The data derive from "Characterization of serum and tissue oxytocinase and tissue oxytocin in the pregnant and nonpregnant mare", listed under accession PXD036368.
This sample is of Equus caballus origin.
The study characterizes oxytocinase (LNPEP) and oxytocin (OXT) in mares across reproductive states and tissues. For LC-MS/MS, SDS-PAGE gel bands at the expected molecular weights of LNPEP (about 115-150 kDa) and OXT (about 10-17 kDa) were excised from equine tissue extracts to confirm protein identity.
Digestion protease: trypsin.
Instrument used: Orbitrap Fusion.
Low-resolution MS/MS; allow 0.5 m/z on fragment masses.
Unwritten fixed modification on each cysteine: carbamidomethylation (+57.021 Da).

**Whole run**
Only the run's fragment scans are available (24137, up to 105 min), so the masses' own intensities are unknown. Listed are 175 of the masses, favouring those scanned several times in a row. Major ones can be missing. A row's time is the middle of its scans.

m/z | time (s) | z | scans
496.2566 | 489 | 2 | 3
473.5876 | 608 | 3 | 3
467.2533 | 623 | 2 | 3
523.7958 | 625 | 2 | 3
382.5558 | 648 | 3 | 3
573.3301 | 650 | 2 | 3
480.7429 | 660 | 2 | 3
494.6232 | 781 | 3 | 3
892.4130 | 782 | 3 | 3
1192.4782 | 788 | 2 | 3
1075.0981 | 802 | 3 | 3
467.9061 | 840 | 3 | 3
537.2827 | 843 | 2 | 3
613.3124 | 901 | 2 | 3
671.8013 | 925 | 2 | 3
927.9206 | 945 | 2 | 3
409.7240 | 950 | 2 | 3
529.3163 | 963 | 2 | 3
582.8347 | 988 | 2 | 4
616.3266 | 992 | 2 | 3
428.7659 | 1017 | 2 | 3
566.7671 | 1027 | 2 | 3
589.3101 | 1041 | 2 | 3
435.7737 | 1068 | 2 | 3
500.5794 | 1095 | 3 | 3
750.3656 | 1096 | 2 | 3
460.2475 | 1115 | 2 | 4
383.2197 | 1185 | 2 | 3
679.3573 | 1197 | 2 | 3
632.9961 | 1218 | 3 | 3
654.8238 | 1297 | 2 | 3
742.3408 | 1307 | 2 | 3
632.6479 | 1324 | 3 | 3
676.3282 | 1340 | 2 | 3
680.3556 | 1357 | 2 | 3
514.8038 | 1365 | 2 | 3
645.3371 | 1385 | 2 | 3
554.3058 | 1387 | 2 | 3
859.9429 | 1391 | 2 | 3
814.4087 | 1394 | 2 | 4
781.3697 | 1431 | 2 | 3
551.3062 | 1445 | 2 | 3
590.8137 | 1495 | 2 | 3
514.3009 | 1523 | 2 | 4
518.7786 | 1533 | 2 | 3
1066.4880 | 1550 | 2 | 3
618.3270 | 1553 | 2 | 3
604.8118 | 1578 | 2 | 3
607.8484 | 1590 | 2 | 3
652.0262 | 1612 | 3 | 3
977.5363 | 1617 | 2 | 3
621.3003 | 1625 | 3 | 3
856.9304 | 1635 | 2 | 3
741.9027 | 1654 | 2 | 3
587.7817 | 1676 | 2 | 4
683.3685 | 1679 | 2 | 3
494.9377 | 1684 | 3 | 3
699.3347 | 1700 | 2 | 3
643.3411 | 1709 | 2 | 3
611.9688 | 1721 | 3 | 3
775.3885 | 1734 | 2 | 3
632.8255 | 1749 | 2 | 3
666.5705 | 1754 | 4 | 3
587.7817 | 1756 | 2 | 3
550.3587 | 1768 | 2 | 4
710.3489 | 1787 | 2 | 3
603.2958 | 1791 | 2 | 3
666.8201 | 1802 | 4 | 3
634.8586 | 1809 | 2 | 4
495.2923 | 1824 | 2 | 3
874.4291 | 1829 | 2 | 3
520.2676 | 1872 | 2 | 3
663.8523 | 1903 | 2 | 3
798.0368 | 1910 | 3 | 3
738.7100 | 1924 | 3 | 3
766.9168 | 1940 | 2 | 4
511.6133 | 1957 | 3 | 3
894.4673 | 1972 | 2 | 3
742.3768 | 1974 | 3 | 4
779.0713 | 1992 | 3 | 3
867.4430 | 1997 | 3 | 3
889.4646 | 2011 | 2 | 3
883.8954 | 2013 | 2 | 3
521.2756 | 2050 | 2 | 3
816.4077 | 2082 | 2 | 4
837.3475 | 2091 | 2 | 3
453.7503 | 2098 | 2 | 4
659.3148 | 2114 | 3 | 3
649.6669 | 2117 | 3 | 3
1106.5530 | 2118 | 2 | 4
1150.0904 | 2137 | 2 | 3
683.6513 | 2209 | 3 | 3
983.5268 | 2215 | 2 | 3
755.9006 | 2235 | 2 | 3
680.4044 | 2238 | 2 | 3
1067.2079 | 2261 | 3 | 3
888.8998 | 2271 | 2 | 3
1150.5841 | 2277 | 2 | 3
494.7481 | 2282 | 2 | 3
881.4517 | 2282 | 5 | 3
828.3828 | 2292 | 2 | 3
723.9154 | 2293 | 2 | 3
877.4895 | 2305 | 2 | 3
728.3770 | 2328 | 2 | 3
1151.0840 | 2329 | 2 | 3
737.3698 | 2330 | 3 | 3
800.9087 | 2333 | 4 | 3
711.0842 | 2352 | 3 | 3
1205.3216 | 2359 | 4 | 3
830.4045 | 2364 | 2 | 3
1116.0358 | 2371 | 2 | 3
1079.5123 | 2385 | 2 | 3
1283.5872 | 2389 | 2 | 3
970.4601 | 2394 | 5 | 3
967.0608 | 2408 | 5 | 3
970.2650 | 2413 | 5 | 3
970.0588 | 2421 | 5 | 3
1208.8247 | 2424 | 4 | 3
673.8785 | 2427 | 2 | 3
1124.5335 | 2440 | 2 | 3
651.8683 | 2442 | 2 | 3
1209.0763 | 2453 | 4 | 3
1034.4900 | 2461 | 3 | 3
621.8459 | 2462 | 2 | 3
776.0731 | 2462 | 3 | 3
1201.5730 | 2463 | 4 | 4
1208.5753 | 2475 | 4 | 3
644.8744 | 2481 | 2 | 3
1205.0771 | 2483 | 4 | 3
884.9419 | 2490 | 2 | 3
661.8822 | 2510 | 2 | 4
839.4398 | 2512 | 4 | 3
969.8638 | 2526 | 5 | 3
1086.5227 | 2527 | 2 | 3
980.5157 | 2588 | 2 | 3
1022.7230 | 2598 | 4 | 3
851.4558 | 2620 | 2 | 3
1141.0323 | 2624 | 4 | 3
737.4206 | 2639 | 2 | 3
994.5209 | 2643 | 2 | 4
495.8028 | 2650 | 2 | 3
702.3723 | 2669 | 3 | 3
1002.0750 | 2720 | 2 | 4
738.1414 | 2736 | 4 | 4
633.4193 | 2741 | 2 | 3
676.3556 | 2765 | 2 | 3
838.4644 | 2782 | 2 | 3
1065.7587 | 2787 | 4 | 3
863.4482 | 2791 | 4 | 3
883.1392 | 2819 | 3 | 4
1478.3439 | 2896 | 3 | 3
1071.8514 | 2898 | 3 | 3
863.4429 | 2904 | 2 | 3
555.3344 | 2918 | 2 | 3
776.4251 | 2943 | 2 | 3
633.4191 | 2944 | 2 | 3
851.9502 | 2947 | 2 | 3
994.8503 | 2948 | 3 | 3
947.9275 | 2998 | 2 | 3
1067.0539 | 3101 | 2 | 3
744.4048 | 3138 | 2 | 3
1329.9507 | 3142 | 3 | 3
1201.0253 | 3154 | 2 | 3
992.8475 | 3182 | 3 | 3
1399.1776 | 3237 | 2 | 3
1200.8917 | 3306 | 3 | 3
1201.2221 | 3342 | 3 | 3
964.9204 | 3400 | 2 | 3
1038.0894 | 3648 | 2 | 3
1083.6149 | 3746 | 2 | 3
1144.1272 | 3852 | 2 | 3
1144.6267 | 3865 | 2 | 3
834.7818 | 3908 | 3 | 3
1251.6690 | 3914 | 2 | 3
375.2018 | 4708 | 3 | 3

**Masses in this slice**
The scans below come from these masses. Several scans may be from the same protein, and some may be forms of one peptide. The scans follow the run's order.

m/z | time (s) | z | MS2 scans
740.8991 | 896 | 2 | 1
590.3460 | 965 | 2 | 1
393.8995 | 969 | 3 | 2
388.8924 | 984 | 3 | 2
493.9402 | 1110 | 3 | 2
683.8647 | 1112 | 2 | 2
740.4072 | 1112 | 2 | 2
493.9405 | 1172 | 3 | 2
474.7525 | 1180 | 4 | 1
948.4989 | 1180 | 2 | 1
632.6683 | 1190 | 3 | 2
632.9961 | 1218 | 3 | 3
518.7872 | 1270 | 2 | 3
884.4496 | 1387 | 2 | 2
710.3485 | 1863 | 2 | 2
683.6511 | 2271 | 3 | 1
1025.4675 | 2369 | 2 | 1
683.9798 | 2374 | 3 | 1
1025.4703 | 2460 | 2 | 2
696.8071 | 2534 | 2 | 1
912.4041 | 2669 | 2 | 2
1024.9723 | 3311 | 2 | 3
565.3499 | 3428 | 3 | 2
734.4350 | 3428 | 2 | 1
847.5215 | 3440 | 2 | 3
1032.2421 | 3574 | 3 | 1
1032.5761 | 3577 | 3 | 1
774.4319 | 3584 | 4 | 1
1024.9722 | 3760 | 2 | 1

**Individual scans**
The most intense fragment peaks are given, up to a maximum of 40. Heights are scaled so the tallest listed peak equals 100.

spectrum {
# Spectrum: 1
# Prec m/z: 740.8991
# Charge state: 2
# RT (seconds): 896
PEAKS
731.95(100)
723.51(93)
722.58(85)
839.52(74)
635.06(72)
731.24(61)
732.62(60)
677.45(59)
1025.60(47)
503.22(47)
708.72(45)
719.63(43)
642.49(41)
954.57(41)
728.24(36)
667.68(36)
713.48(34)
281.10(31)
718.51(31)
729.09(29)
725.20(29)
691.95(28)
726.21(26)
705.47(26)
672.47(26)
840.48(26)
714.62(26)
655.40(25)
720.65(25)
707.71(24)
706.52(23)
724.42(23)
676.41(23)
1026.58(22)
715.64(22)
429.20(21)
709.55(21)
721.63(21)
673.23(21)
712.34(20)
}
Proposed peptide: LVSGVAN[Deamidated]ALAHKYH
Assignment confidence: 0.50
Peaks accounted for: y12++ at 635.06, b7+ at 642.49, y5+ at 655.40, b8+ at 713.48, p-H2O++ at 731.95, y7+ at 839.52, y7+ 13C at 840.48, y8+ at 954.57, y9+ at 1025.60, y9+ 13C at 1026.58

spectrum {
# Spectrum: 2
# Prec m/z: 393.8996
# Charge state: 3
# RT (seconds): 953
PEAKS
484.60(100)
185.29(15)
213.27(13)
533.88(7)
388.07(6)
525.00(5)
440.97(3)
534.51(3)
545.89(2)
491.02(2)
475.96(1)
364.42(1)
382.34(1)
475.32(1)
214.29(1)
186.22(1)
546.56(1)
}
Proposed peptide: LVSGVANALAHK
Assignment confidence: 0.90
Peaks accounted for: a2+ at 185.29, b2+ at 213.27, p-H2O+++ at 388.07, y9++ at 440.97, y10++ at 484.60, y11-H2O++ at 525.00, y11++ at 533.88

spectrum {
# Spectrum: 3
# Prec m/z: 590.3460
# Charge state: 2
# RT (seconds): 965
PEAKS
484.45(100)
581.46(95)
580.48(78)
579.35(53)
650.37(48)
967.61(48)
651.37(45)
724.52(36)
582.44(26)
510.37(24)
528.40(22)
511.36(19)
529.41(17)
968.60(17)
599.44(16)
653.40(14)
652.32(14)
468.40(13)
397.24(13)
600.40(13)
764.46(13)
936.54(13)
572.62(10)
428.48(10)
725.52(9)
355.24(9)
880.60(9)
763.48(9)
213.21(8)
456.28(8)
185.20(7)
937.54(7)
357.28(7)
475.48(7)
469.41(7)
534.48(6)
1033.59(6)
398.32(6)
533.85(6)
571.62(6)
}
Same neutral mass as scan 2, at another charge and at about the same time. The peaks in common include that scan's b2+, y10++ and y11++.
Proposed peptide: LVSGVANALAHK
Assignment confidence: 0.99
Peaks accounted for: a2+ at 185.20, b2+ at 213.21, y3+ at 355.24, b4+ at 357.28, a5+ at 428.48, b5+ at 456.28, y4+ at 468.40, y10-H2O++ at 475.48, y10++ at 484.45, y11++ at 533.85, p-H2O++ at 581.46, y6+ at 653.40, y7+ at 724.52, y7+ 13C at 725.52, y9+ at 880.60, y10+ at 967.61, y10+ 13C at 968.60, b11+ at 1033.59

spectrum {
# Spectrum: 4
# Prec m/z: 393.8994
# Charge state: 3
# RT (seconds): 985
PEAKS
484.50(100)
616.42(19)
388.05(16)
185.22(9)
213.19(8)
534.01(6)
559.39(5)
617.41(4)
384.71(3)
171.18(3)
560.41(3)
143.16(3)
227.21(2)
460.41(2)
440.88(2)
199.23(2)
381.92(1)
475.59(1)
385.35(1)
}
The same precursor as scan 2. Shared peaks include that scan's b2+, y10++ and y11++.
Proposed peptide: LVSGVANALAHK
Assignment confidence: 0.90
Peaks accounted for: a2+ at 185.22, b2+ at 213.19, p-H2O+++ at 388.05, y10++ at 484.50, y11++ at 534.01

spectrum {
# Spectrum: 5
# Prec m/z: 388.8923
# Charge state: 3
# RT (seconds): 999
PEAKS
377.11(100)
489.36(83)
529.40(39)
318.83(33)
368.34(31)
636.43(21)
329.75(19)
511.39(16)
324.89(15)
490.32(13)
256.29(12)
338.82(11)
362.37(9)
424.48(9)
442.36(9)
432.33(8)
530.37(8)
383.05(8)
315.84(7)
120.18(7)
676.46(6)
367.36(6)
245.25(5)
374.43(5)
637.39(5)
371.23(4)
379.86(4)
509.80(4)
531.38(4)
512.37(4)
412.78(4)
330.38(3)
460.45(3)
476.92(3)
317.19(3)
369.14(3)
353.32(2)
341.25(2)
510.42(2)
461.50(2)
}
Proposed peptide: KVLTSFGDAVK
Assignment confidence: 0.99
Peaks accounted for: immonium F at 120.18, y5++ at 245.25, b5-H2O++ at 256.29, y3+ at 317.19, y6++ at 318.83, b6-H2O++ at 329.75, b6++ at 338.82, b3+ at 341.25, y7++ at 362.37, b7++ at 367.36, y8++ at 412.78, y4+ at 432.33, b4+ at 442.36, y5+ at 489.36, y5+ 13C at 490.32, b5-H2O+ at 511.39, b5+ at 529.40, b5+ 13C at 530.37, y6+ at 636.43, y6+ 13C at 637.39, b6+ at 676.46

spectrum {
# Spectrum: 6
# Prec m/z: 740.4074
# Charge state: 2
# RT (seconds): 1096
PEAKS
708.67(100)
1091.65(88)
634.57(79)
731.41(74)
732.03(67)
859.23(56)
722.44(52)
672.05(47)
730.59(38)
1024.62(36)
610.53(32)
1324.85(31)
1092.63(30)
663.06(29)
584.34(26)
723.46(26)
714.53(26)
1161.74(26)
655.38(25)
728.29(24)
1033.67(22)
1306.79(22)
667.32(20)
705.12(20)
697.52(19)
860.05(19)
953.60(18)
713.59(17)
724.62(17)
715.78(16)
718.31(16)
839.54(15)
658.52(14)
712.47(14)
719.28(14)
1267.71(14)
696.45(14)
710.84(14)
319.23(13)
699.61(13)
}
Compared with scan 3, the neutral mass is about 300.12 Da heavier. Recurring here: scan 3's b11+. Shifted by that mass, divided by the ion's charge: that scan's y3+ to 655.38 (y5+ here), y6+ to 953.60 (y8+ here), y7+ to 1024.62 (y9+ here), y10+ to 1267.71 (y12+ here), y10++ to 634.57 (y12++ here).
Proposed peptide: LVSGVANALAHKYH
Assignment confidence: 0.99
Peaks accounted for: y2+ at 319.23, y4+ at 584.34, y12++ at 634.57, y5+ at 655.38, b13++ at 663.06, b8+ at 712.47, p-H2O++ at 731.41, y7+ at 839.54, y8+ at 953.60, y9+ at 1024.62, b11+ at 1033.67, b12+ at 1161.74, y12+ at 1267.71, b13-H2O+ at 1306.79, b13+ at 1324.85

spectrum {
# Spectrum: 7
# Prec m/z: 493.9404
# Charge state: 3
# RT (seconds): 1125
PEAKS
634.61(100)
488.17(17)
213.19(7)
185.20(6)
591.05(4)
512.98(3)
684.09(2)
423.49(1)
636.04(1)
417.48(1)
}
Relative to scan 3, the neutral mass is about 300.12 Da heavier. The peaks in common include that scan's b2+. Shifted by that mass, divided by the ion's charge: that scan's y10++ to 634.61 (y12++ here), y11++ to 684.09 (y13++ here).
Proposed peptide: LVSGVANALAHKYH
Assignment confidence: 0.90
Peaks accounted for: a2+ at 185.20, b2+ at 213.19, p-H2O+++ at 488.17, y9++ at 512.98, y11++ at 591.05, y12++ at 634.61, y13++ at 684.09

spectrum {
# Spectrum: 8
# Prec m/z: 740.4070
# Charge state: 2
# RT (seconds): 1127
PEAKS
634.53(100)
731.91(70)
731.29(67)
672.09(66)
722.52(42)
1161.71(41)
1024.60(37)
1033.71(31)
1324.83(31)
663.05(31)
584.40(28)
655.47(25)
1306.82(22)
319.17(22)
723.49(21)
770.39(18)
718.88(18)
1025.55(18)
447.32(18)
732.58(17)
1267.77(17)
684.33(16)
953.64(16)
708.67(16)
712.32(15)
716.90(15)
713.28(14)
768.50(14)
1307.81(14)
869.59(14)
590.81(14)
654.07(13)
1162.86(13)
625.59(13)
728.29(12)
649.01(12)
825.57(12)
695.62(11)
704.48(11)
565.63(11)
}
The same precursor as scan 6. The peaks in common include scan 6's b13++, y2+, y4+, y5+, y8+, y9+, y12+ and y12++.
Proposed peptide: LVSGVANALAHKYH
Assignment confidence: 0.99
Peaks accounted for: y2+ at 319.17, y3+ at 447.32, y4+ at 584.40, y11++ at 590.81, y12-H2O++ at 625.59, y12++ at 634.53, y5+ at 655.47, b13++ at 663.05, p-H2O++ at 731.29, y6+ at 768.50, b9+ at 825.57, y8+ at 953.64, y9+ at 1024.60, y9+ 13C at 1025.55, b11+ at 1033.71, b12+ at 1161.71, b12+ 13C at 1162.86, y12+ at 1267.77, b13-H2O+ at 1306.82, b13+ at 1324.83

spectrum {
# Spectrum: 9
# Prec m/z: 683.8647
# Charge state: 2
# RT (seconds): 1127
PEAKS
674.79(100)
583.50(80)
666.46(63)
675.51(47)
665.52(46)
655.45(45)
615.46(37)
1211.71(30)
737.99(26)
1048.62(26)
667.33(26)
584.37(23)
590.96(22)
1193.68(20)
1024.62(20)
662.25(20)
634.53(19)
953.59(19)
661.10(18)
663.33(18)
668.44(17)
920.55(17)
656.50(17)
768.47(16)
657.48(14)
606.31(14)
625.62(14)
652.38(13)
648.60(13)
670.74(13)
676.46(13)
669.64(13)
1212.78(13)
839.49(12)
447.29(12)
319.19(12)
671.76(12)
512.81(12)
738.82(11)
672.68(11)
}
Relative to scan 7, the neutral mass is about 113.08 Da lighter. Recurring here: that scan's y9++, y11++ and y12++.
Proposed peptide: VSGVANALAHKYH
Assignment confidence: 0.99
Peaks accounted for: y2+ at 319.19, y3+ at 447.29, y9++ at 512.81, y4+ at 584.37, y11++ at 590.96, y12++ at 634.53, y5+ at 655.45, y5+ 13C at 656.50, p-H2O++ at 674.79, y6+ at 768.47, y7+ at 839.49, b10+ at 920.55, y8+ at 953.59, y9+ at 1024.62, b11+ at 1048.62, b12-H2O+ at 1193.68, b12+ at 1211.71, b12+ 13C at 1212.78

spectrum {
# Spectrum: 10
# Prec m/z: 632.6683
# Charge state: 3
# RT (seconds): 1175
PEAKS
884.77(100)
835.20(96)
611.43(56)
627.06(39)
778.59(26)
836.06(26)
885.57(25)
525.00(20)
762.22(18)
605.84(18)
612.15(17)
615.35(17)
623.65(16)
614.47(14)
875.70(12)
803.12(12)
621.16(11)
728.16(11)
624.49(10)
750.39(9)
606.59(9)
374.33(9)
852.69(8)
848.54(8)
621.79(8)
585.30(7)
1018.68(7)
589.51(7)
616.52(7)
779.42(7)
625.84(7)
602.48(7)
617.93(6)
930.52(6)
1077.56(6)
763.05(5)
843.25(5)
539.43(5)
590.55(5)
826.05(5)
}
Proposed peptide: KVLTSFGDAVKNM[Oxidation]DNLK
Assignment confidence: 0.99
Peaks accounted for: y3+ at 374.33, y9++ at 525.00, p-H2O+++ at 627.06, y13++ at 728.16, y6+ at 750.39, b14++ at 762.22, y14++ at 778.59, y15-H2O++ at 826.05, y15++ at 835.20, b8+ at 848.54, b16++ or y16-H2O++ at 875.70, y16++ at 884.77, b10+ at 1018.68

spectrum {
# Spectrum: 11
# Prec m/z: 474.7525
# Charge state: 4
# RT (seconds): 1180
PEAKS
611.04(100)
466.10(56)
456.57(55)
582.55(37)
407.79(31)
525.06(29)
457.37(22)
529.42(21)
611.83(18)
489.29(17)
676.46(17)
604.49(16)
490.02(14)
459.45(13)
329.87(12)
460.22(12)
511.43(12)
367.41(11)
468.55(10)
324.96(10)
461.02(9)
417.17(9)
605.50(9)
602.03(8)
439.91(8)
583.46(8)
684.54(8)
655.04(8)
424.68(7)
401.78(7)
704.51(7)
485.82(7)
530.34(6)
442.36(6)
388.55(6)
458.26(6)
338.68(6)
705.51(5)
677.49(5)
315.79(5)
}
Against scan 5, the neutral mass is about 731.33 Da heavier. The peaks in common include that scan's b4+, b5+, b6+ and b7++. Shifted by that mass, divided by the ion's charge: scan 5's b6++ to 704.51 (b13++ here), y5++ to 611.04 (y11++ here), y6++ to 684.54 (y12++ here).
Proposed peptide: KVLTSFGDAVKNM[Oxidation]DNLK
Assignment confidence: 0.99
Peaks accounted for: b7++ at 367.41, y11+++ at 407.79, b8++ at 424.68, y7++ at 439.91, b4+ at 442.36, y12+++ at 456.57, y4+ at 489.29, b5-H2O+ at 511.43, y9++ at 525.06, b5+ at 529.42, b5+ 13C at 530.34, y10++ at 582.55, y11++ at 611.04, b6+ at 676.46, b6+ 13C at 677.49, y12++ at 684.54, b13++ at 704.51

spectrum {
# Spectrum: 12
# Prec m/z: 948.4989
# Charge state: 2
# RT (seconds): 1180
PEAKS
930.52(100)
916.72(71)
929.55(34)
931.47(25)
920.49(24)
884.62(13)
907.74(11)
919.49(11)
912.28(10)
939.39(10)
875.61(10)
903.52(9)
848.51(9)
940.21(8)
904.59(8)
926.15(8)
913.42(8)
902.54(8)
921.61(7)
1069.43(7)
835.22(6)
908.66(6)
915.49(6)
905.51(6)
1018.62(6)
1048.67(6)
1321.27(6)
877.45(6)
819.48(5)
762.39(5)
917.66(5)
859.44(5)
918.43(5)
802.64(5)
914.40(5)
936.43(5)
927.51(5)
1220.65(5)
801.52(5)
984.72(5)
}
Same neutral mass as scan 10, at another charge and at about the same time. Shared peaks include scan 10's b8+, b10+ and y16++.
Proposed peptide: KVLTSFGDAVKNM[Oxidation]DNLK
Assignment confidence: 0.90
Peaks accounted for: b8+ at 848.51, b16++ or y16-H2O++ at 875.61, y16++ at 884.62, b9-NH3+ at 902.54, b9+ at 919.49, p-H2O++ at 939.39, b10+ at 1018.62, y9+ at 1048.67, y11+ at 1220.65

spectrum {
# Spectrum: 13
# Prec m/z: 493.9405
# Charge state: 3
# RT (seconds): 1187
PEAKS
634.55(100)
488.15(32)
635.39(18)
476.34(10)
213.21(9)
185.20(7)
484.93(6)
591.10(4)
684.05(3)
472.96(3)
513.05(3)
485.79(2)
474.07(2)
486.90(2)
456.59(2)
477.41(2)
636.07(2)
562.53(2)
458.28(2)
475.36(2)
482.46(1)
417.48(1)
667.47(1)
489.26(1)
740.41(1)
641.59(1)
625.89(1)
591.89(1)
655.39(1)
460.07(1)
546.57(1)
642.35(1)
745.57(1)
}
The same precursor as scan 7. Recurring here: that scan's b2+, y9++, y11++, y12++ and y13++.
Proposed peptide: LVSGVANALAHKYH
Assignment confidence: 0.99
Peaks accounted for: a2+ at 185.20, b2+ at 213.21, p-H2O+++ at 488.15, y9++ at 513.05, y11++ at 591.10, y12++ at 634.55, y13++ at 684.05

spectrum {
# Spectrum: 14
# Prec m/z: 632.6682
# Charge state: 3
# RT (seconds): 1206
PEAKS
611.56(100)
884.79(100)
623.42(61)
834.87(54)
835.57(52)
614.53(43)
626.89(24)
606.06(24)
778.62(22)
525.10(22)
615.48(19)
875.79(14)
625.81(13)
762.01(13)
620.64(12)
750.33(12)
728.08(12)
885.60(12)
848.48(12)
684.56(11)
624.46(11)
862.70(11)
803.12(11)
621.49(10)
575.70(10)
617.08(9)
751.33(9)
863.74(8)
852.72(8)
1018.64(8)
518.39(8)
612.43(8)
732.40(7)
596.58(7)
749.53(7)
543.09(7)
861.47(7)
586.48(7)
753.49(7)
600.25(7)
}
The same precursor as scan 10. Recurring here: scan 10's b10+, b14++, y6+, y9++, y13++, y14++, y15++ and y16++.
Proposed peptide: KVLTSFGDAVKNM[Oxidation]DNLK
Assignment confidence: 0.99
Peaks accounted for: y9++ at 525.10, p-H2O+++ at 626.89, y12++ at 684.56, y13++ at 728.08, y6-H2O+ at 732.40, y6+ at 750.33, b14++ at 762.01, y14++ at 778.62, y15++ at 834.87, b8+ at 848.48, y7-NH3+ at 861.47, b16++ or y16-H2O++ at 875.79, y16++ at 884.79, b10+ at 1018.64

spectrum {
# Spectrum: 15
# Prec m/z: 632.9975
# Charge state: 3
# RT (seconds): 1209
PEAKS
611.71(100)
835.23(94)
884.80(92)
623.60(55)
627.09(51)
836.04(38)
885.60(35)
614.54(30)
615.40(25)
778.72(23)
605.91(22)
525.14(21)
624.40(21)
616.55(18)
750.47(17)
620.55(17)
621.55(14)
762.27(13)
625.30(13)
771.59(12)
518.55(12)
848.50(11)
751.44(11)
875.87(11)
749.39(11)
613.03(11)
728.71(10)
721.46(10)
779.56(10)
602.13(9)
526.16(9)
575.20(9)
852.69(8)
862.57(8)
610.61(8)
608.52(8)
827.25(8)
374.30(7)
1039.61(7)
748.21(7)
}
Compared with scan 10, the neutral mass is about 0.99 Da heavier. The peaks in common include scan 10's b8+, b14++, y3+, y9++, y14++, y15++ and y16++.
Proposed peptide: KVLTSFGDAVKN[Deamidated]M[Oxidation]DNLK
Assignment confidence: 0.80
Also possible: KVLTSFGDAVKNM[Oxidation]DN[Deamidated]LK - 0.10
The peaks do not settle the modification site.
Fragments explained for the leading candidate: y3+ at 374.30, y9++ at 525.14, y11++ at 611.71, p-H2O+++ at 627.09, y13++ at 728.71, b14++ at 762.27, y14++ at 778.72, y15++ at 835.23, b8+ at 848.50, y7-NH3+ at 862.57, b16++ or y16-H2O++ at 875.87, y16++ at 884.80

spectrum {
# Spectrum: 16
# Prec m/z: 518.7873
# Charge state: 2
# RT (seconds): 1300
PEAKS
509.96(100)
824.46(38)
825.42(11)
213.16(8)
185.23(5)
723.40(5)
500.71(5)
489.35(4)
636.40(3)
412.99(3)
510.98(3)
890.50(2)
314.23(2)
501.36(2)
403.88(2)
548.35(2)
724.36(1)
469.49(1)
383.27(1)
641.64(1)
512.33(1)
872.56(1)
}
Compared with scan 5, the neutral mass is about 128.10 Da lighter. Recurring here: scan 5's y5+, y6+ and y8++. Shifted by that mass: scan 5's b3+ to 213.16 (b2+ here), b4+ to 314.23 (b3+ here), b6+ to 548.35 (b5+ here).
Proposed peptide: VLTSFGDAVK
Assignment confidence: 0.99
Peaks accounted for: a2+ at 185.23, b2+ at 213.16, b3+ at 314.23, b4-H2O+ at 383.27, y8++ at 412.99, y5+ at 489.35, p-H2O++ at 509.96, b5+ at 548.35, y6+ at 636.40, y7+ at 723.40, y7+ 13C at 724.36, y8+ at 824.46, y8+ 13C at 825.42, b9-H2O+ at 872.56, b9+ at 890.50

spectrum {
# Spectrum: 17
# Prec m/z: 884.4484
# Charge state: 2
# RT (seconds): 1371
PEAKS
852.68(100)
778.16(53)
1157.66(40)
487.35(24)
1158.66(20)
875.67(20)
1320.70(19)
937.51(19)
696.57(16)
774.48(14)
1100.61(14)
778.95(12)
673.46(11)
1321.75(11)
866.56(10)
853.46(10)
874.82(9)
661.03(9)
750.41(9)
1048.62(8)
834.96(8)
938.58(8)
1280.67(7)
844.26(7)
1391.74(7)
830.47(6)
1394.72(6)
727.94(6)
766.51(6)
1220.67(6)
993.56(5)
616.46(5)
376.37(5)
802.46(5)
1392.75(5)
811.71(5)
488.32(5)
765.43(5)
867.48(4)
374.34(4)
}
Compared with scan 14, this peptide measures about 128.10 Da lighter. The peaks in common include that scan's y6+, y13++, y14++ and y15++.
Proposed peptide: VLTSFGDAVKNM[Oxidation]DNLK
Assignment confidence: 0.95
Peaks accounted for: y3+ at 374.34, y13++ at 727.94, y6+ at 750.41, y14++ at 778.16, y15++ at 834.96, p-H2O++ at 875.67, y9+ at 1048.62, y11+ at 1220.67, b13+ at 1394.72

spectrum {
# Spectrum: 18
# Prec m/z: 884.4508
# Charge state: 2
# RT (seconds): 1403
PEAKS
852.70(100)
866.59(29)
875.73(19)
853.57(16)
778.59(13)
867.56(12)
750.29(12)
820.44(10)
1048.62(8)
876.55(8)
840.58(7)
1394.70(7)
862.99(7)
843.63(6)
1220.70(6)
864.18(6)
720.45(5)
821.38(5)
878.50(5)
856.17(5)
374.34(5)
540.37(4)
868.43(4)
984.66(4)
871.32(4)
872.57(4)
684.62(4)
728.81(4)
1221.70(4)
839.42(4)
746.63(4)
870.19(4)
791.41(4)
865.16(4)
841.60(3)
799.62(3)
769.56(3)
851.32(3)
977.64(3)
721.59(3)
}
Same precursor as scan 17. Shared peaks include scan 17's b13+, y3+, y6+, y9+, y11+ and y14++.
Proposed peptide: VLTSFGDAVKNM[Oxidation]DNLK
Assignment confidence: 0.99
Peaks accounted for: y3+ at 374.34, y12++ at 684.62, b7+ at 720.45, b7+ 13C at 721.59, y6+ at 750.29, y14++ at 778.59, b8+ at 791.41, p-H2O++ at 875.73, y7+ at 878.50, y8+ at 977.64, y9+ at 1048.62, y11+ at 1220.70, y11+ 13C at 1221.70, b13+ at 1394.70

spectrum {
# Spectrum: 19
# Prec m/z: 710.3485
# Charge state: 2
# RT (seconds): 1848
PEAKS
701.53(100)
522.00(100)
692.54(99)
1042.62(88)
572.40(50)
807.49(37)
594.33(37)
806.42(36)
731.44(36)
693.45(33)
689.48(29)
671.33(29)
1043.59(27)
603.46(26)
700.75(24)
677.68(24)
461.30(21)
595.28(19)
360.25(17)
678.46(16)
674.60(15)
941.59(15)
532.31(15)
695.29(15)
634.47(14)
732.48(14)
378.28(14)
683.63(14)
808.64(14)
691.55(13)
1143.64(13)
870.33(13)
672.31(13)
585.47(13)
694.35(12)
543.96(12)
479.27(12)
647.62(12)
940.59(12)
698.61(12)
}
Proposed peptide: EFTPDVQAAWQK
Assignment confidence: 0.99
Peaks accounted for: b3-H2O+ at 360.25, b3+ at 378.28, y3+ at 461.30, y9++ at 522.00, y4+ at 532.31, y10++ or b5-H2O+ at 572.40, y5-H2O+ at 585.47, y5+ at 603.46, b6-H2O+ at 671.33, b6-H2O+ 13C at 672.31, b6+ at 689.48, p-H2O++ at 701.53, y6+ at 731.44, y6+ 13C at 732.48, b9-H2O+ at 941.59, y9+ at 1042.62, y9+ 13C at 1043.59, y10+ at 1143.64

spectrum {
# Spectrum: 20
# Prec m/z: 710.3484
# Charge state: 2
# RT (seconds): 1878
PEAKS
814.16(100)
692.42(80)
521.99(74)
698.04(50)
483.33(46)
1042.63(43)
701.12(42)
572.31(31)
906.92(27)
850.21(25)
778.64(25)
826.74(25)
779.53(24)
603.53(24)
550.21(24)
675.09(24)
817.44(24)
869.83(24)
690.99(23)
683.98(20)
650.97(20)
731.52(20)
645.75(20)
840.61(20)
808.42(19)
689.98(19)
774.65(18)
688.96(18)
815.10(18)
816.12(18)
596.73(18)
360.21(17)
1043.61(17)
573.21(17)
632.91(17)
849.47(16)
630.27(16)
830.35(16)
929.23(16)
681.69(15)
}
Same precursor as scan 19. Recurring here: scan 19's y5+, y6+, y9+ and y9++.
Proposed peptide: EFTPDVQAAWQK
Assignment confidence: 0.99
Peaks accounted for: b3-H2O+ at 360.21, y9++ at 521.99, b5-H2O+ or y10++ at 572.31, y5+ at 603.53, p-H2O++ at 701.12, y6+ at 731.52, b7+ at 817.44, y7+ at 830.35, y9+ at 1042.63, y9+ 13C at 1043.61

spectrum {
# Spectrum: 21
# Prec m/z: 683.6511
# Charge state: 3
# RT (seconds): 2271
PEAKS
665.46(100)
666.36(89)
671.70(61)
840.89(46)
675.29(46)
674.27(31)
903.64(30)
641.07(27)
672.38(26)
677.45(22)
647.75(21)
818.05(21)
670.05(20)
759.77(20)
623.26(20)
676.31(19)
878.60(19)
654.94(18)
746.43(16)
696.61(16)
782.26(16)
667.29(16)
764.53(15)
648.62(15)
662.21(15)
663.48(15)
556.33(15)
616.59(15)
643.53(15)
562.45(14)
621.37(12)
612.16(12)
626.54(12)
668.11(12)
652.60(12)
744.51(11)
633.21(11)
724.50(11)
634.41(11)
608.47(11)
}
Proposed peptide: FFDNFGNLSSSSAIM[Oxidation]GNPK
Assignment confidence: 0.60
Peaks accounted for: y5+ at 562.45, b12++ or y13-H2O++ at 652.60, y6+ at 675.29, y6+ 13C at 676.31, b14++ at 744.51, y7+ at 746.43, b15++ at 818.05, b17++ at 903.64

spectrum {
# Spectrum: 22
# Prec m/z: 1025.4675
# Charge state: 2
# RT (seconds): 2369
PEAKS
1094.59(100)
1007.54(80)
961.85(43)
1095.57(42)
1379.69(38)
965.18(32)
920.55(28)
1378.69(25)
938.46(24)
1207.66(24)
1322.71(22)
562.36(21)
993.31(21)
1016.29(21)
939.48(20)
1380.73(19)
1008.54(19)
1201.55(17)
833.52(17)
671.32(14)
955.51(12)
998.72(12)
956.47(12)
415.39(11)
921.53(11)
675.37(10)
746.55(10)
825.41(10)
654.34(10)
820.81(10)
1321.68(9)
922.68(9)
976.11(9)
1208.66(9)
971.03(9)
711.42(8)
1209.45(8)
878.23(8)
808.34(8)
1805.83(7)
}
Proposed peptide: FFDNFGN[Deamidated]LSSSSAIM[Oxidation]GNPK
Assignment confidence: 0.80
Also possible: FFDN[Deamidated]FGNLSSSSAIM[Oxidation]GNPK - 0.05
The peaks do not settle the modification site.
Fragments explained for the leading candidate: y4+ at 415.39, y5+ at 562.36, b5-NH3+ at 654.34, b5+ at 671.32, y6+ at 675.37, b6-NH3+ at 711.42, y7+ at 746.55, y16++ at 820.81, b7-H2O+ at 825.41, y8+ at 833.52, y17++ at 878.23, y9+ at 920.55, y9+ 13C at 921.53, b8-H2O+ at 938.46, b8+ at 956.47, y10+ at 1007.54, y10+ 13C at 1008.54, p-H2O++ at 1016.29, y11+ at 1094.59, y11+ 13C at 1095.57, y12+ at 1207.66, y12+ 13C at 1208.66, y13+ at 1322.71, y14+ at 1379.69, y14+ 13C at 1380.73

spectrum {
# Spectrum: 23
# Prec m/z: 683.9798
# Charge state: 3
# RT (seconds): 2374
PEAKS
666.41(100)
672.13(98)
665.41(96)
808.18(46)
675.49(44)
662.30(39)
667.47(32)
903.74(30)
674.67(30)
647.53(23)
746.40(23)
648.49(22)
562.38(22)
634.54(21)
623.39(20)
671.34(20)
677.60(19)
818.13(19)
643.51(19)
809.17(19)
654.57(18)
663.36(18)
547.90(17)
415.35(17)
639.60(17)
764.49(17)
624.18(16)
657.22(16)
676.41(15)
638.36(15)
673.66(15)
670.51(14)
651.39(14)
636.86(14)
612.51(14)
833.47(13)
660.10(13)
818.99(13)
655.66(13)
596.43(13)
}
Proposed peptide: FFDNFGN[Deamidated]LSSSSAIM[Oxidation]GNPK
Assignment confidence: 0.55
Also possible: FFDN[Deamidated]FGNLSSSSAIM[Oxidation]GNPK - 0.20
The peaks do not settle the modification site.
Fragments explained for the leading candidate: y4+ at 415.35, y11++ at 547.90, y5+ at 562.38, y13++ at 662.30, b5+ at 671.34, y6+ at 675.49, y6+ 13C at 676.41, y7+ at 746.40, y8+ at 833.47

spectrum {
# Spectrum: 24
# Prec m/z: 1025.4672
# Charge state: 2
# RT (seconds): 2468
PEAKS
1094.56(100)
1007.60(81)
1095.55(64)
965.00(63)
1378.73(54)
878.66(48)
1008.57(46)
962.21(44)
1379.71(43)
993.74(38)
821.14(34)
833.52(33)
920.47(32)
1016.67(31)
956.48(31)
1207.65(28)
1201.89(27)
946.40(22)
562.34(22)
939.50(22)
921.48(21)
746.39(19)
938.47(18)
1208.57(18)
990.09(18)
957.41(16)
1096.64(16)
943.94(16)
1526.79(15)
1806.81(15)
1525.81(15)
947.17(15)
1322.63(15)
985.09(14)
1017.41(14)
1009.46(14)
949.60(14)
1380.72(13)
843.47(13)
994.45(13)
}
Proposed peptide: FFDNFGN[Deamidated]LSSSSAIM[Oxidation]GNPK
Assignment confidence: 0.85
Also possible: FFDN[Deamidated]FGNLSSSSAIM[Oxidation]GNPK - 0.10
The peaks do not settle the modification site.
Fragments explained for the leading candidate: y5+ at 562.34, y7+ at 746.39, y16++ at 821.14, y8+ at 833.52, b7+ at 843.47, y17++ at 878.66, y9+ at 920.47, y9+ 13C at 921.48, b8-H2O+ at 938.47, b8-NH3+ at 939.50, b8+ at 956.48, b8+ 13C at 957.41, y10+ at 1007.60, y10+ 13C at 1008.57, p-H2O++ at 1016.67, y11+ at 1094.56, y11+ 13C at 1095.55, y12+ at 1207.65, y12+ 13C at 1208.57, y13+ at 1322.63, y14+ at 1379.71, y14+ 13C at 1380.72, y15+ at 1526.79, b17+ at 1806.81

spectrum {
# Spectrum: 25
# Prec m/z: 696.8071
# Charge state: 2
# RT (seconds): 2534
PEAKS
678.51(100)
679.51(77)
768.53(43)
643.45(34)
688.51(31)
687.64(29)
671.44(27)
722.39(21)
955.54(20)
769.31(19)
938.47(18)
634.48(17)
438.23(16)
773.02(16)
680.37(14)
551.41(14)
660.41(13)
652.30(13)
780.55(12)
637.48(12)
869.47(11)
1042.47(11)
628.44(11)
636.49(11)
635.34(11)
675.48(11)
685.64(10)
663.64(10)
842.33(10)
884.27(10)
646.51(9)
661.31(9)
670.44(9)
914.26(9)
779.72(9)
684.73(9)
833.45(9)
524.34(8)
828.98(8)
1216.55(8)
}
Proposed peptide: FFDNFGNLSSSSA
Assignment confidence: 0.99
Peaks accounted for: y5+ at 438.23, b4+ at 524.34, y6+ at 551.41, b5+ at 671.44, y8+ at 722.39, b7+ at 842.33, y9+ at 869.47, b8-NH3+ at 938.47, b8+ at 955.54, b9+ at 1042.47, b11+ at 1216.55

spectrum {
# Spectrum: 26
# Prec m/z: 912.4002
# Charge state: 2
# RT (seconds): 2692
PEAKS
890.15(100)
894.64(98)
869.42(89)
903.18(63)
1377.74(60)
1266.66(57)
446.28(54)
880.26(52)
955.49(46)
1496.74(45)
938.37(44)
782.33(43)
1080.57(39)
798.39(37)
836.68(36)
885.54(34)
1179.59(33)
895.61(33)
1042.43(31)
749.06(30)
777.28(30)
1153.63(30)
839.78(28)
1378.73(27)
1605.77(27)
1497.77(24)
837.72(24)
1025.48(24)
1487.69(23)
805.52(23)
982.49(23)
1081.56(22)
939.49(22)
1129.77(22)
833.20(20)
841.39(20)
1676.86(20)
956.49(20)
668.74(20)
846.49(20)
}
Against scan 25, this peptide measures about 431.19 Da heavier. Recurring here: scan 25's b8+ and b9+. Moved by the same mass: scan 25's y5+ to 869.42 (y9+ here), y6+ to 982.49 (y10+ here), y8+ to 1153.63 (y12+ here).
Proposed peptide: FFDNFGNLSSSSAIM[Oxidation]GN
Assignment confidence: 0.90
Peaks accounted for: y8+ at 782.33, y9+ at 869.42, p-H2O++ at 903.18, b8+ at 955.49, b8+ 13C at 956.49, y10+ at 982.49, b9-NH3+ at 1025.48, b9+ at 1042.43, y12+ at 1153.63, b14+ at 1487.69, y16+ at 1676.86

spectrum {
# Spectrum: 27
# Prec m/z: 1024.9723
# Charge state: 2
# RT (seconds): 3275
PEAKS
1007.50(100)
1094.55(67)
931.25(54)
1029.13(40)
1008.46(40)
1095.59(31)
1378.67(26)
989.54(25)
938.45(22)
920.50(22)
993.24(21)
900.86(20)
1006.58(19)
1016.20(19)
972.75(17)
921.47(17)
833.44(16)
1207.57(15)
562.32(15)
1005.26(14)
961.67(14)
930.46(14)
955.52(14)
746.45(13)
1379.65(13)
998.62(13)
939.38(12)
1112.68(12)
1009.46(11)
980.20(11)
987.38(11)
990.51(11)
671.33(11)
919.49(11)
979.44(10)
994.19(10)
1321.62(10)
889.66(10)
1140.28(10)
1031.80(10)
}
Against scan 24, the neutral mass is about 0.99 Da lighter. Shared peaks include scan 24's y5+, y7+, y8+, y9+, y10+, y11+ and y12+.
Proposed peptide: FFDNFGNLSSSSAIM[Oxidation]GNPK
Assignment confidence: 0.99
Peaks accounted for: y5+ at 562.32, b5+ at 671.33, y7+ at 746.45, y8+ at 833.44, y9+ at 920.50, b8-NH3+ at 938.45, b8-NH3+ 13C at 939.38, b8+ at 955.52, y10-H2O+ at 989.54, y10+ at 1007.50, y10+ 13C at 1008.46, p-H2O++ at 1016.20, y11+ at 1094.55, y11+ 13C at 1095.59, y12+ at 1207.57, y13+ at 1321.62, y14+ at 1378.67, y14+ 13C at 1379.65

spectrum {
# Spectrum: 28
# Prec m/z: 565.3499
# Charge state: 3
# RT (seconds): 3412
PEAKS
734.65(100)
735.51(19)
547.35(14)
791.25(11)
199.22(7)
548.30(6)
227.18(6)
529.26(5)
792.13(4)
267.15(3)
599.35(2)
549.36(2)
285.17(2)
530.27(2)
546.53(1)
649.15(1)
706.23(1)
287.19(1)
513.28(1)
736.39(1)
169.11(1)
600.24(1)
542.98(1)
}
Proposed peptide: LLGNVLVIILASHFGK
Assignment confidence: 0.90
Peaks accounted for: a2+ at 199.22, b2+ at 227.18, b3-NH3+ at 267.15, y11++ at 599.35, y14++ at 734.65, y15++ at 791.25

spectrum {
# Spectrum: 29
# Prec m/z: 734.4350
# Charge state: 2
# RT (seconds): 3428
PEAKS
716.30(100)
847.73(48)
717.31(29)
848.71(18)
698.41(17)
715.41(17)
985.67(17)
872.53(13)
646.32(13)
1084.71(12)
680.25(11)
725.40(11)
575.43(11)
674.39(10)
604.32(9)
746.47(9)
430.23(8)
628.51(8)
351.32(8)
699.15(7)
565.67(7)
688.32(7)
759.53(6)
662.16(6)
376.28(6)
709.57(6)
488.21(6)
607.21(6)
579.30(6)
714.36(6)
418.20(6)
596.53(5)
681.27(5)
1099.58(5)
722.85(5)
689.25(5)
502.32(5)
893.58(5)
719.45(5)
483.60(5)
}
Proposed peptide: GNVLVIILASHFGK
Assignment confidence: 0.99
Peaks accounted for: y3+ at 351.32, y4+ at 488.21, y5+ at 575.43, b6-NH3+ at 579.30, b6+ at 596.53, y6+ at 646.32, b7+ at 709.57, p-H2O++ at 725.40, y7+ at 759.53, y8+ at 872.53, b9+ at 893.58, y9+ at 985.67, y10+ at 1084.71

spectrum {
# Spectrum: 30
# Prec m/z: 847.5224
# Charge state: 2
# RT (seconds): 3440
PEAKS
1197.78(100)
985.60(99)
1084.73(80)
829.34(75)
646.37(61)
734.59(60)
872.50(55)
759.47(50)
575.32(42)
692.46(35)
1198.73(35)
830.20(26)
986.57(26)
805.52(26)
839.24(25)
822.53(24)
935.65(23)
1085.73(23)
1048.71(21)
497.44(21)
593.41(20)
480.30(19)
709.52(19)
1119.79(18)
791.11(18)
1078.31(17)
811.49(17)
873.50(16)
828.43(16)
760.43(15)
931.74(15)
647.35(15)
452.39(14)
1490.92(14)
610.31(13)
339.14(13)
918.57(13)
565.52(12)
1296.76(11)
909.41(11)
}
Relative to scan 29, the neutral mass is about 226.17 Da heavier. The peaks in common include scan 29's y5+, y6+, y7+, y8+, y9+ and y10+. Moved by the same mass: that scan's b6+ to 822.53 (b8+ here), b7+ to 935.65 (b9+ here), b9+ to 1119.79 (b11+ here).
Proposed peptide: LLGNVLVIILASHFGK
Assignment confidence: 0.99
Peaks accounted for: b5-NH3+ at 480.30, b5+ at 497.44, y5+ at 575.32, b6-NH3+ at 593.41, b6+ at 610.31, y6+ at 646.37, y6+ 13C at 647.35, b7-NH3+ at 692.46, b7+ at 709.52, y14++ at 734.59, y7+ at 759.47, y7+ 13C at 760.43, y15++ at 791.11, b8-NH3+ at 805.52, b8+ at 822.53, y8+ at 872.50, y8+ 13C at 873.50, b9-NH3+ at 918.57, b9+ at 935.65, y9+ at 985.60, y9+ 13C at 986.57, b10+ at 1048.71, y10+ at 1084.73, y10+ 13C at 1085.73, b11+ at 1119.79, y11+ at 1197.78, y11+ 13C at 1198.73, y12+ at 1296.76, b14+ at 1490.92

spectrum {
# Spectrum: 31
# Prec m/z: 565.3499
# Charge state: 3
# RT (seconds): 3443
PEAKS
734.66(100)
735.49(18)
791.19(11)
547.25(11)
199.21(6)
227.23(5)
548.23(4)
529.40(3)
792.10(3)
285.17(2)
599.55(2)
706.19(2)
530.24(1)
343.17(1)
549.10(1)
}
The same precursor as scan 28. The peaks in common include scan 28's b2+, y14++ and y15++.
Proposed peptide: LLGNVLVIILASHFGK
Assignment confidence: 0.90
Peaks accounted for: a2+ at 199.21, b2+ at 227.23, y14++ at 734.66, y15++ at 791.19

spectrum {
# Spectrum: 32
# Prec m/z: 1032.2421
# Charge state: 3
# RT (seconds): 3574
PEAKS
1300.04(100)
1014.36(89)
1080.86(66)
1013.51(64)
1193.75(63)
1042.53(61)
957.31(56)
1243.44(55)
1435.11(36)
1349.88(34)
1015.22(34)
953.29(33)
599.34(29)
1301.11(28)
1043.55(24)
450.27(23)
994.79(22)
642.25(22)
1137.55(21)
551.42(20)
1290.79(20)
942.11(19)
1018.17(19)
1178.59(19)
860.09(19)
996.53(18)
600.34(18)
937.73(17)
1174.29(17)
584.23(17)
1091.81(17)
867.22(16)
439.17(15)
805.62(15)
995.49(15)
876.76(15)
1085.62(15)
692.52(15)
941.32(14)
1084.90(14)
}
Proposed peptide: LLGNVLVIILASHFGKEFTPDVQAAWQK
Assignment confidence: 0.90
Peaks accounted for: b7-NH3+ at 692.52, b8-NH3+ at 805.62, y15++ at 876.76, y26+++ at 957.31, y27+++ at 994.79, b19-H2O++ at 1018.17, y9+ at 1042.53, y9+ 13C at 1043.55, y19++ at 1080.86, a11+ at 1091.81, y20++ at 1137.55, y21++ at 1193.75, y22++ at 1243.44, y11+ at 1290.79, y23++ at 1300.04, y26++ at 1435.11

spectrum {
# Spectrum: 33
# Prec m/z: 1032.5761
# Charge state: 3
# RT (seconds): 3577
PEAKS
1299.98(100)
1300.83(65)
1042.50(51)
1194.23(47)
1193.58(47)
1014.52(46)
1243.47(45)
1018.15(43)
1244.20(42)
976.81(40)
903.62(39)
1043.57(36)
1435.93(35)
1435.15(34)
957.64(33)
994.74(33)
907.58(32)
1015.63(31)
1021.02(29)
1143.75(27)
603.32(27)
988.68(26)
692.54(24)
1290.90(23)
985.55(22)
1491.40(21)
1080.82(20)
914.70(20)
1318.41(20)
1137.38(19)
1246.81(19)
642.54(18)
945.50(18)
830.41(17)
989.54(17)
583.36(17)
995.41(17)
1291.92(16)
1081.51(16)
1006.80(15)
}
Proposed peptide: LLGNVLVIILASHFGKEFTPDVQAAWQK isolated at M+1
Assignment confidence: 0.98
Peaks accounted for: y5+ at 603.32, b7-NH3+ at 692.54, y7+ at 830.41, y8+ at 945.50, b18++ at 976.81, y17++ at 988.68, y27+++ at 994.74, b19-H2O++ at 1018.15, y9+ at 1042.50, y9+ 13C at 1043.57, y19++ at 1080.82, y20++ at 1137.38, y10+ at 1143.75, y21++ at 1193.58, y22++ at 1243.47, b23++ at 1246.81, y11+ or y23-H2O++ at 1290.90, y23++ at 1299.98, y26++ at 1435.15, y27++ at 1491.40

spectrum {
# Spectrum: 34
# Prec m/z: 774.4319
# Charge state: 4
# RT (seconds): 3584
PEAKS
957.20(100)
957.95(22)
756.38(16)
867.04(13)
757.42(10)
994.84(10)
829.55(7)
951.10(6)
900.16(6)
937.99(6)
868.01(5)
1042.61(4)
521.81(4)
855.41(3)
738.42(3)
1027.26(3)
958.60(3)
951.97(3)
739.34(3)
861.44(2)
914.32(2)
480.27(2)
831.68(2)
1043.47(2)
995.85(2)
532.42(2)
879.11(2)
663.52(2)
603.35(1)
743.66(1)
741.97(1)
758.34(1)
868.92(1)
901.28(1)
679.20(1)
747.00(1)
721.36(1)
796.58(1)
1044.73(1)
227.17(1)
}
Same neutral mass as scan 32, in a different charge state and at about the same time. The peaks in common include that scan's y9+, y26+++ and y27+++.
Proposed peptide: LLGNVLVIILASHFGKEFTPDVQAAWQK
Assignment confidence: 0.90
Peaks accounted for: b5-NH3+ at 480.27, y9++ at 521.81, b23+++ at 831.68, y23+++ at 867.04, y24+++ at 900.16, y25+++ at 937.99, y26+++ at 957.20, y27+++ at 994.84, b19++ at 1027.26, y9+ at 1042.61, y9+ 13C at 1043.47

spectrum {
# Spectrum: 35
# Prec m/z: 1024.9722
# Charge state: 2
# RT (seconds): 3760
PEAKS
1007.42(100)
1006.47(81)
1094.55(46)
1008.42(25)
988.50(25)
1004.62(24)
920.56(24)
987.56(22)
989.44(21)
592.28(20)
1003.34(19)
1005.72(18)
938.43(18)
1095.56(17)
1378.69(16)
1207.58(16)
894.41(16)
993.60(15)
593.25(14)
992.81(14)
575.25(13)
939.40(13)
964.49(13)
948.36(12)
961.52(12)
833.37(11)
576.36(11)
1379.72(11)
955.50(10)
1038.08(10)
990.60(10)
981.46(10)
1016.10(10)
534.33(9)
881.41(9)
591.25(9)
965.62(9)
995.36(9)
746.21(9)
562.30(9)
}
Same precursor as scan 27, but 8 min later. Recurring here: that scan's b8+, y5+, y8+, y9+, y10+, y11+, y12+ and y14+.
Proposed peptide: FFDNFGNLSSSSAIM[Oxidation]GNPK
Assignment confidence: 0.90
Peaks accounted for: y5+ at 562.30, y8+ at 833.37, y9+ at 920.56, b8-NH3+ at 938.43, b8-NH3+ 13C at 939.40, b8+ at 955.50, y10+ at 1007.42, y10+ 13C at 1008.42, p-H2O++ at 1016.10, y11+ at 1094.55, y11+ 13C at 1095.56, y12+ at 1207.58, y14+ at 1378.69, y14+ 13C at 1379.72

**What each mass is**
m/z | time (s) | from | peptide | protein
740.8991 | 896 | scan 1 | LVSGVAN[Deamidated]ALAHKYH (uncertain) | Globin B1 (F6RF57), if the peptide is right
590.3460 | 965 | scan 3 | LVSGVANALAHK | Globin B1 (F6RF57)
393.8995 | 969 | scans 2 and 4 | LVSGVANALAHK | Globin B1 (F6RF57)
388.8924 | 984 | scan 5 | KVLTSFGDAVK | Globin B1 (F6RF57)
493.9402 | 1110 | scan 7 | LVSGVANALAHKYH | Globin B1 (F6RF57)
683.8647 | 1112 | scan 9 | VSGVANALAHKYH | Globin B1 (F6RF57)
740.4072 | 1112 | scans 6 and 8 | LVSGVANALAHKYH | Globin B1 (F6RF57)
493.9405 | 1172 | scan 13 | LVSGVANALAHKYH | Globin B1 (F6RF57)
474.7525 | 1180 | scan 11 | KVLTSFGDAVKNM[Oxidation]DNLK | Globin B1 (F6RF57)
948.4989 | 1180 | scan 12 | KVLTSFGDAVKNM[Oxidation]DNLK | Globin B1 (F6RF57)
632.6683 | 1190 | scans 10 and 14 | KVLTSFGDAVKNM[Oxidation]DNLK | Globin B1 (F6RF57)
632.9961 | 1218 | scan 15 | KVLTSFGDAVKN[Deamidated]M[Oxidation]DNLK (site uncertain) | Globin B1 (F6RF57)
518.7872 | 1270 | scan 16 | VLTSFGDAVK | Globin B1 (F6RF57)
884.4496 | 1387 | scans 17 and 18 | VLTSFGDAVKNM[Oxidation]DNLK | Globin B1 (F6RF57)
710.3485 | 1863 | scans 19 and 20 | EFTPDVQAAWQK | Globin B1 (F6RF57)
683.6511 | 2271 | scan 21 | FFDNFGNLSSSSAIM[Oxidation]GNPK (uncertain) | Globin B1 (F6RF57), if the peptide is right
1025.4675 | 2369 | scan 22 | FFDNFGN[Deamidated]LSSSSAIM[Oxidation]GNPK (site uncertain) | Globin B1 (F6RF57)
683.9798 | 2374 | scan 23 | FFDNFGN[Deamidated]LSSSSAIM[Oxidation]GNPK (uncertain) | Globin B1 (F6RF57), if the peptide is right
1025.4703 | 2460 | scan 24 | FFDNFGN[Deamidated]LSSSSAIM[Oxidation]GNPK (site uncertain) | Globin B1 (F6RF57)
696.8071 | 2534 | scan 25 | FFDNFGNLSSSSA | Globin B1 (F6RF57)
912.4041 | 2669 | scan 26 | FFDNFGNLSSSSAIM[Oxidation]GN | Globin B1 (F6RF57)
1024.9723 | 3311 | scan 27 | FFDNFGNLSSSSAIM[Oxidation]GNPK | Globin B1 (F6RF57)
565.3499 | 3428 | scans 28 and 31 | LLGNVLVIILASHFGK | Globin B1 (F6RF57)
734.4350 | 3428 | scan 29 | GNVLVIILASHFGK | Globin B1 (F6RF57)
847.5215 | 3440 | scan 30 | LLGNVLVIILASHFGK | Globin B1 (F6RF57)
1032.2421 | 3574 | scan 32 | LLGNVLVIILASHFGKEFTPDVQAAWQK | Globin B1 (F6RF57)
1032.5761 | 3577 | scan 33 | LLGNVLVIILASHFGKEFTPDVQAAWQK isolated at M+1 | Globin B1 (F6RF57)
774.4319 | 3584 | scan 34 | LLGNVLVIILASHFGKEFTPDVQAAWQK | Globin B1 (F6RF57)
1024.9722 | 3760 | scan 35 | FFDNFGNLSSSSAIM[Oxidation]GNPK | Globin B1 (F6RF57)

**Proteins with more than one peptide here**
- Scans 2, 3, 4, 5, 6, 7, 8, 9, 10, 11, 12, 13, 14, 15, 16, 17, 18, 19, 20, 22, 24, 25, 26, 27, 28, 29, 30, 31, 32, 33, 34 and 35: 14 peptides of Globin B1 (LOC100068926, F6RF57). These scans cover residues 42-60, 67-83 and 106-147 of its 147 residues. Scans 1, 21 and 23 may belong here too.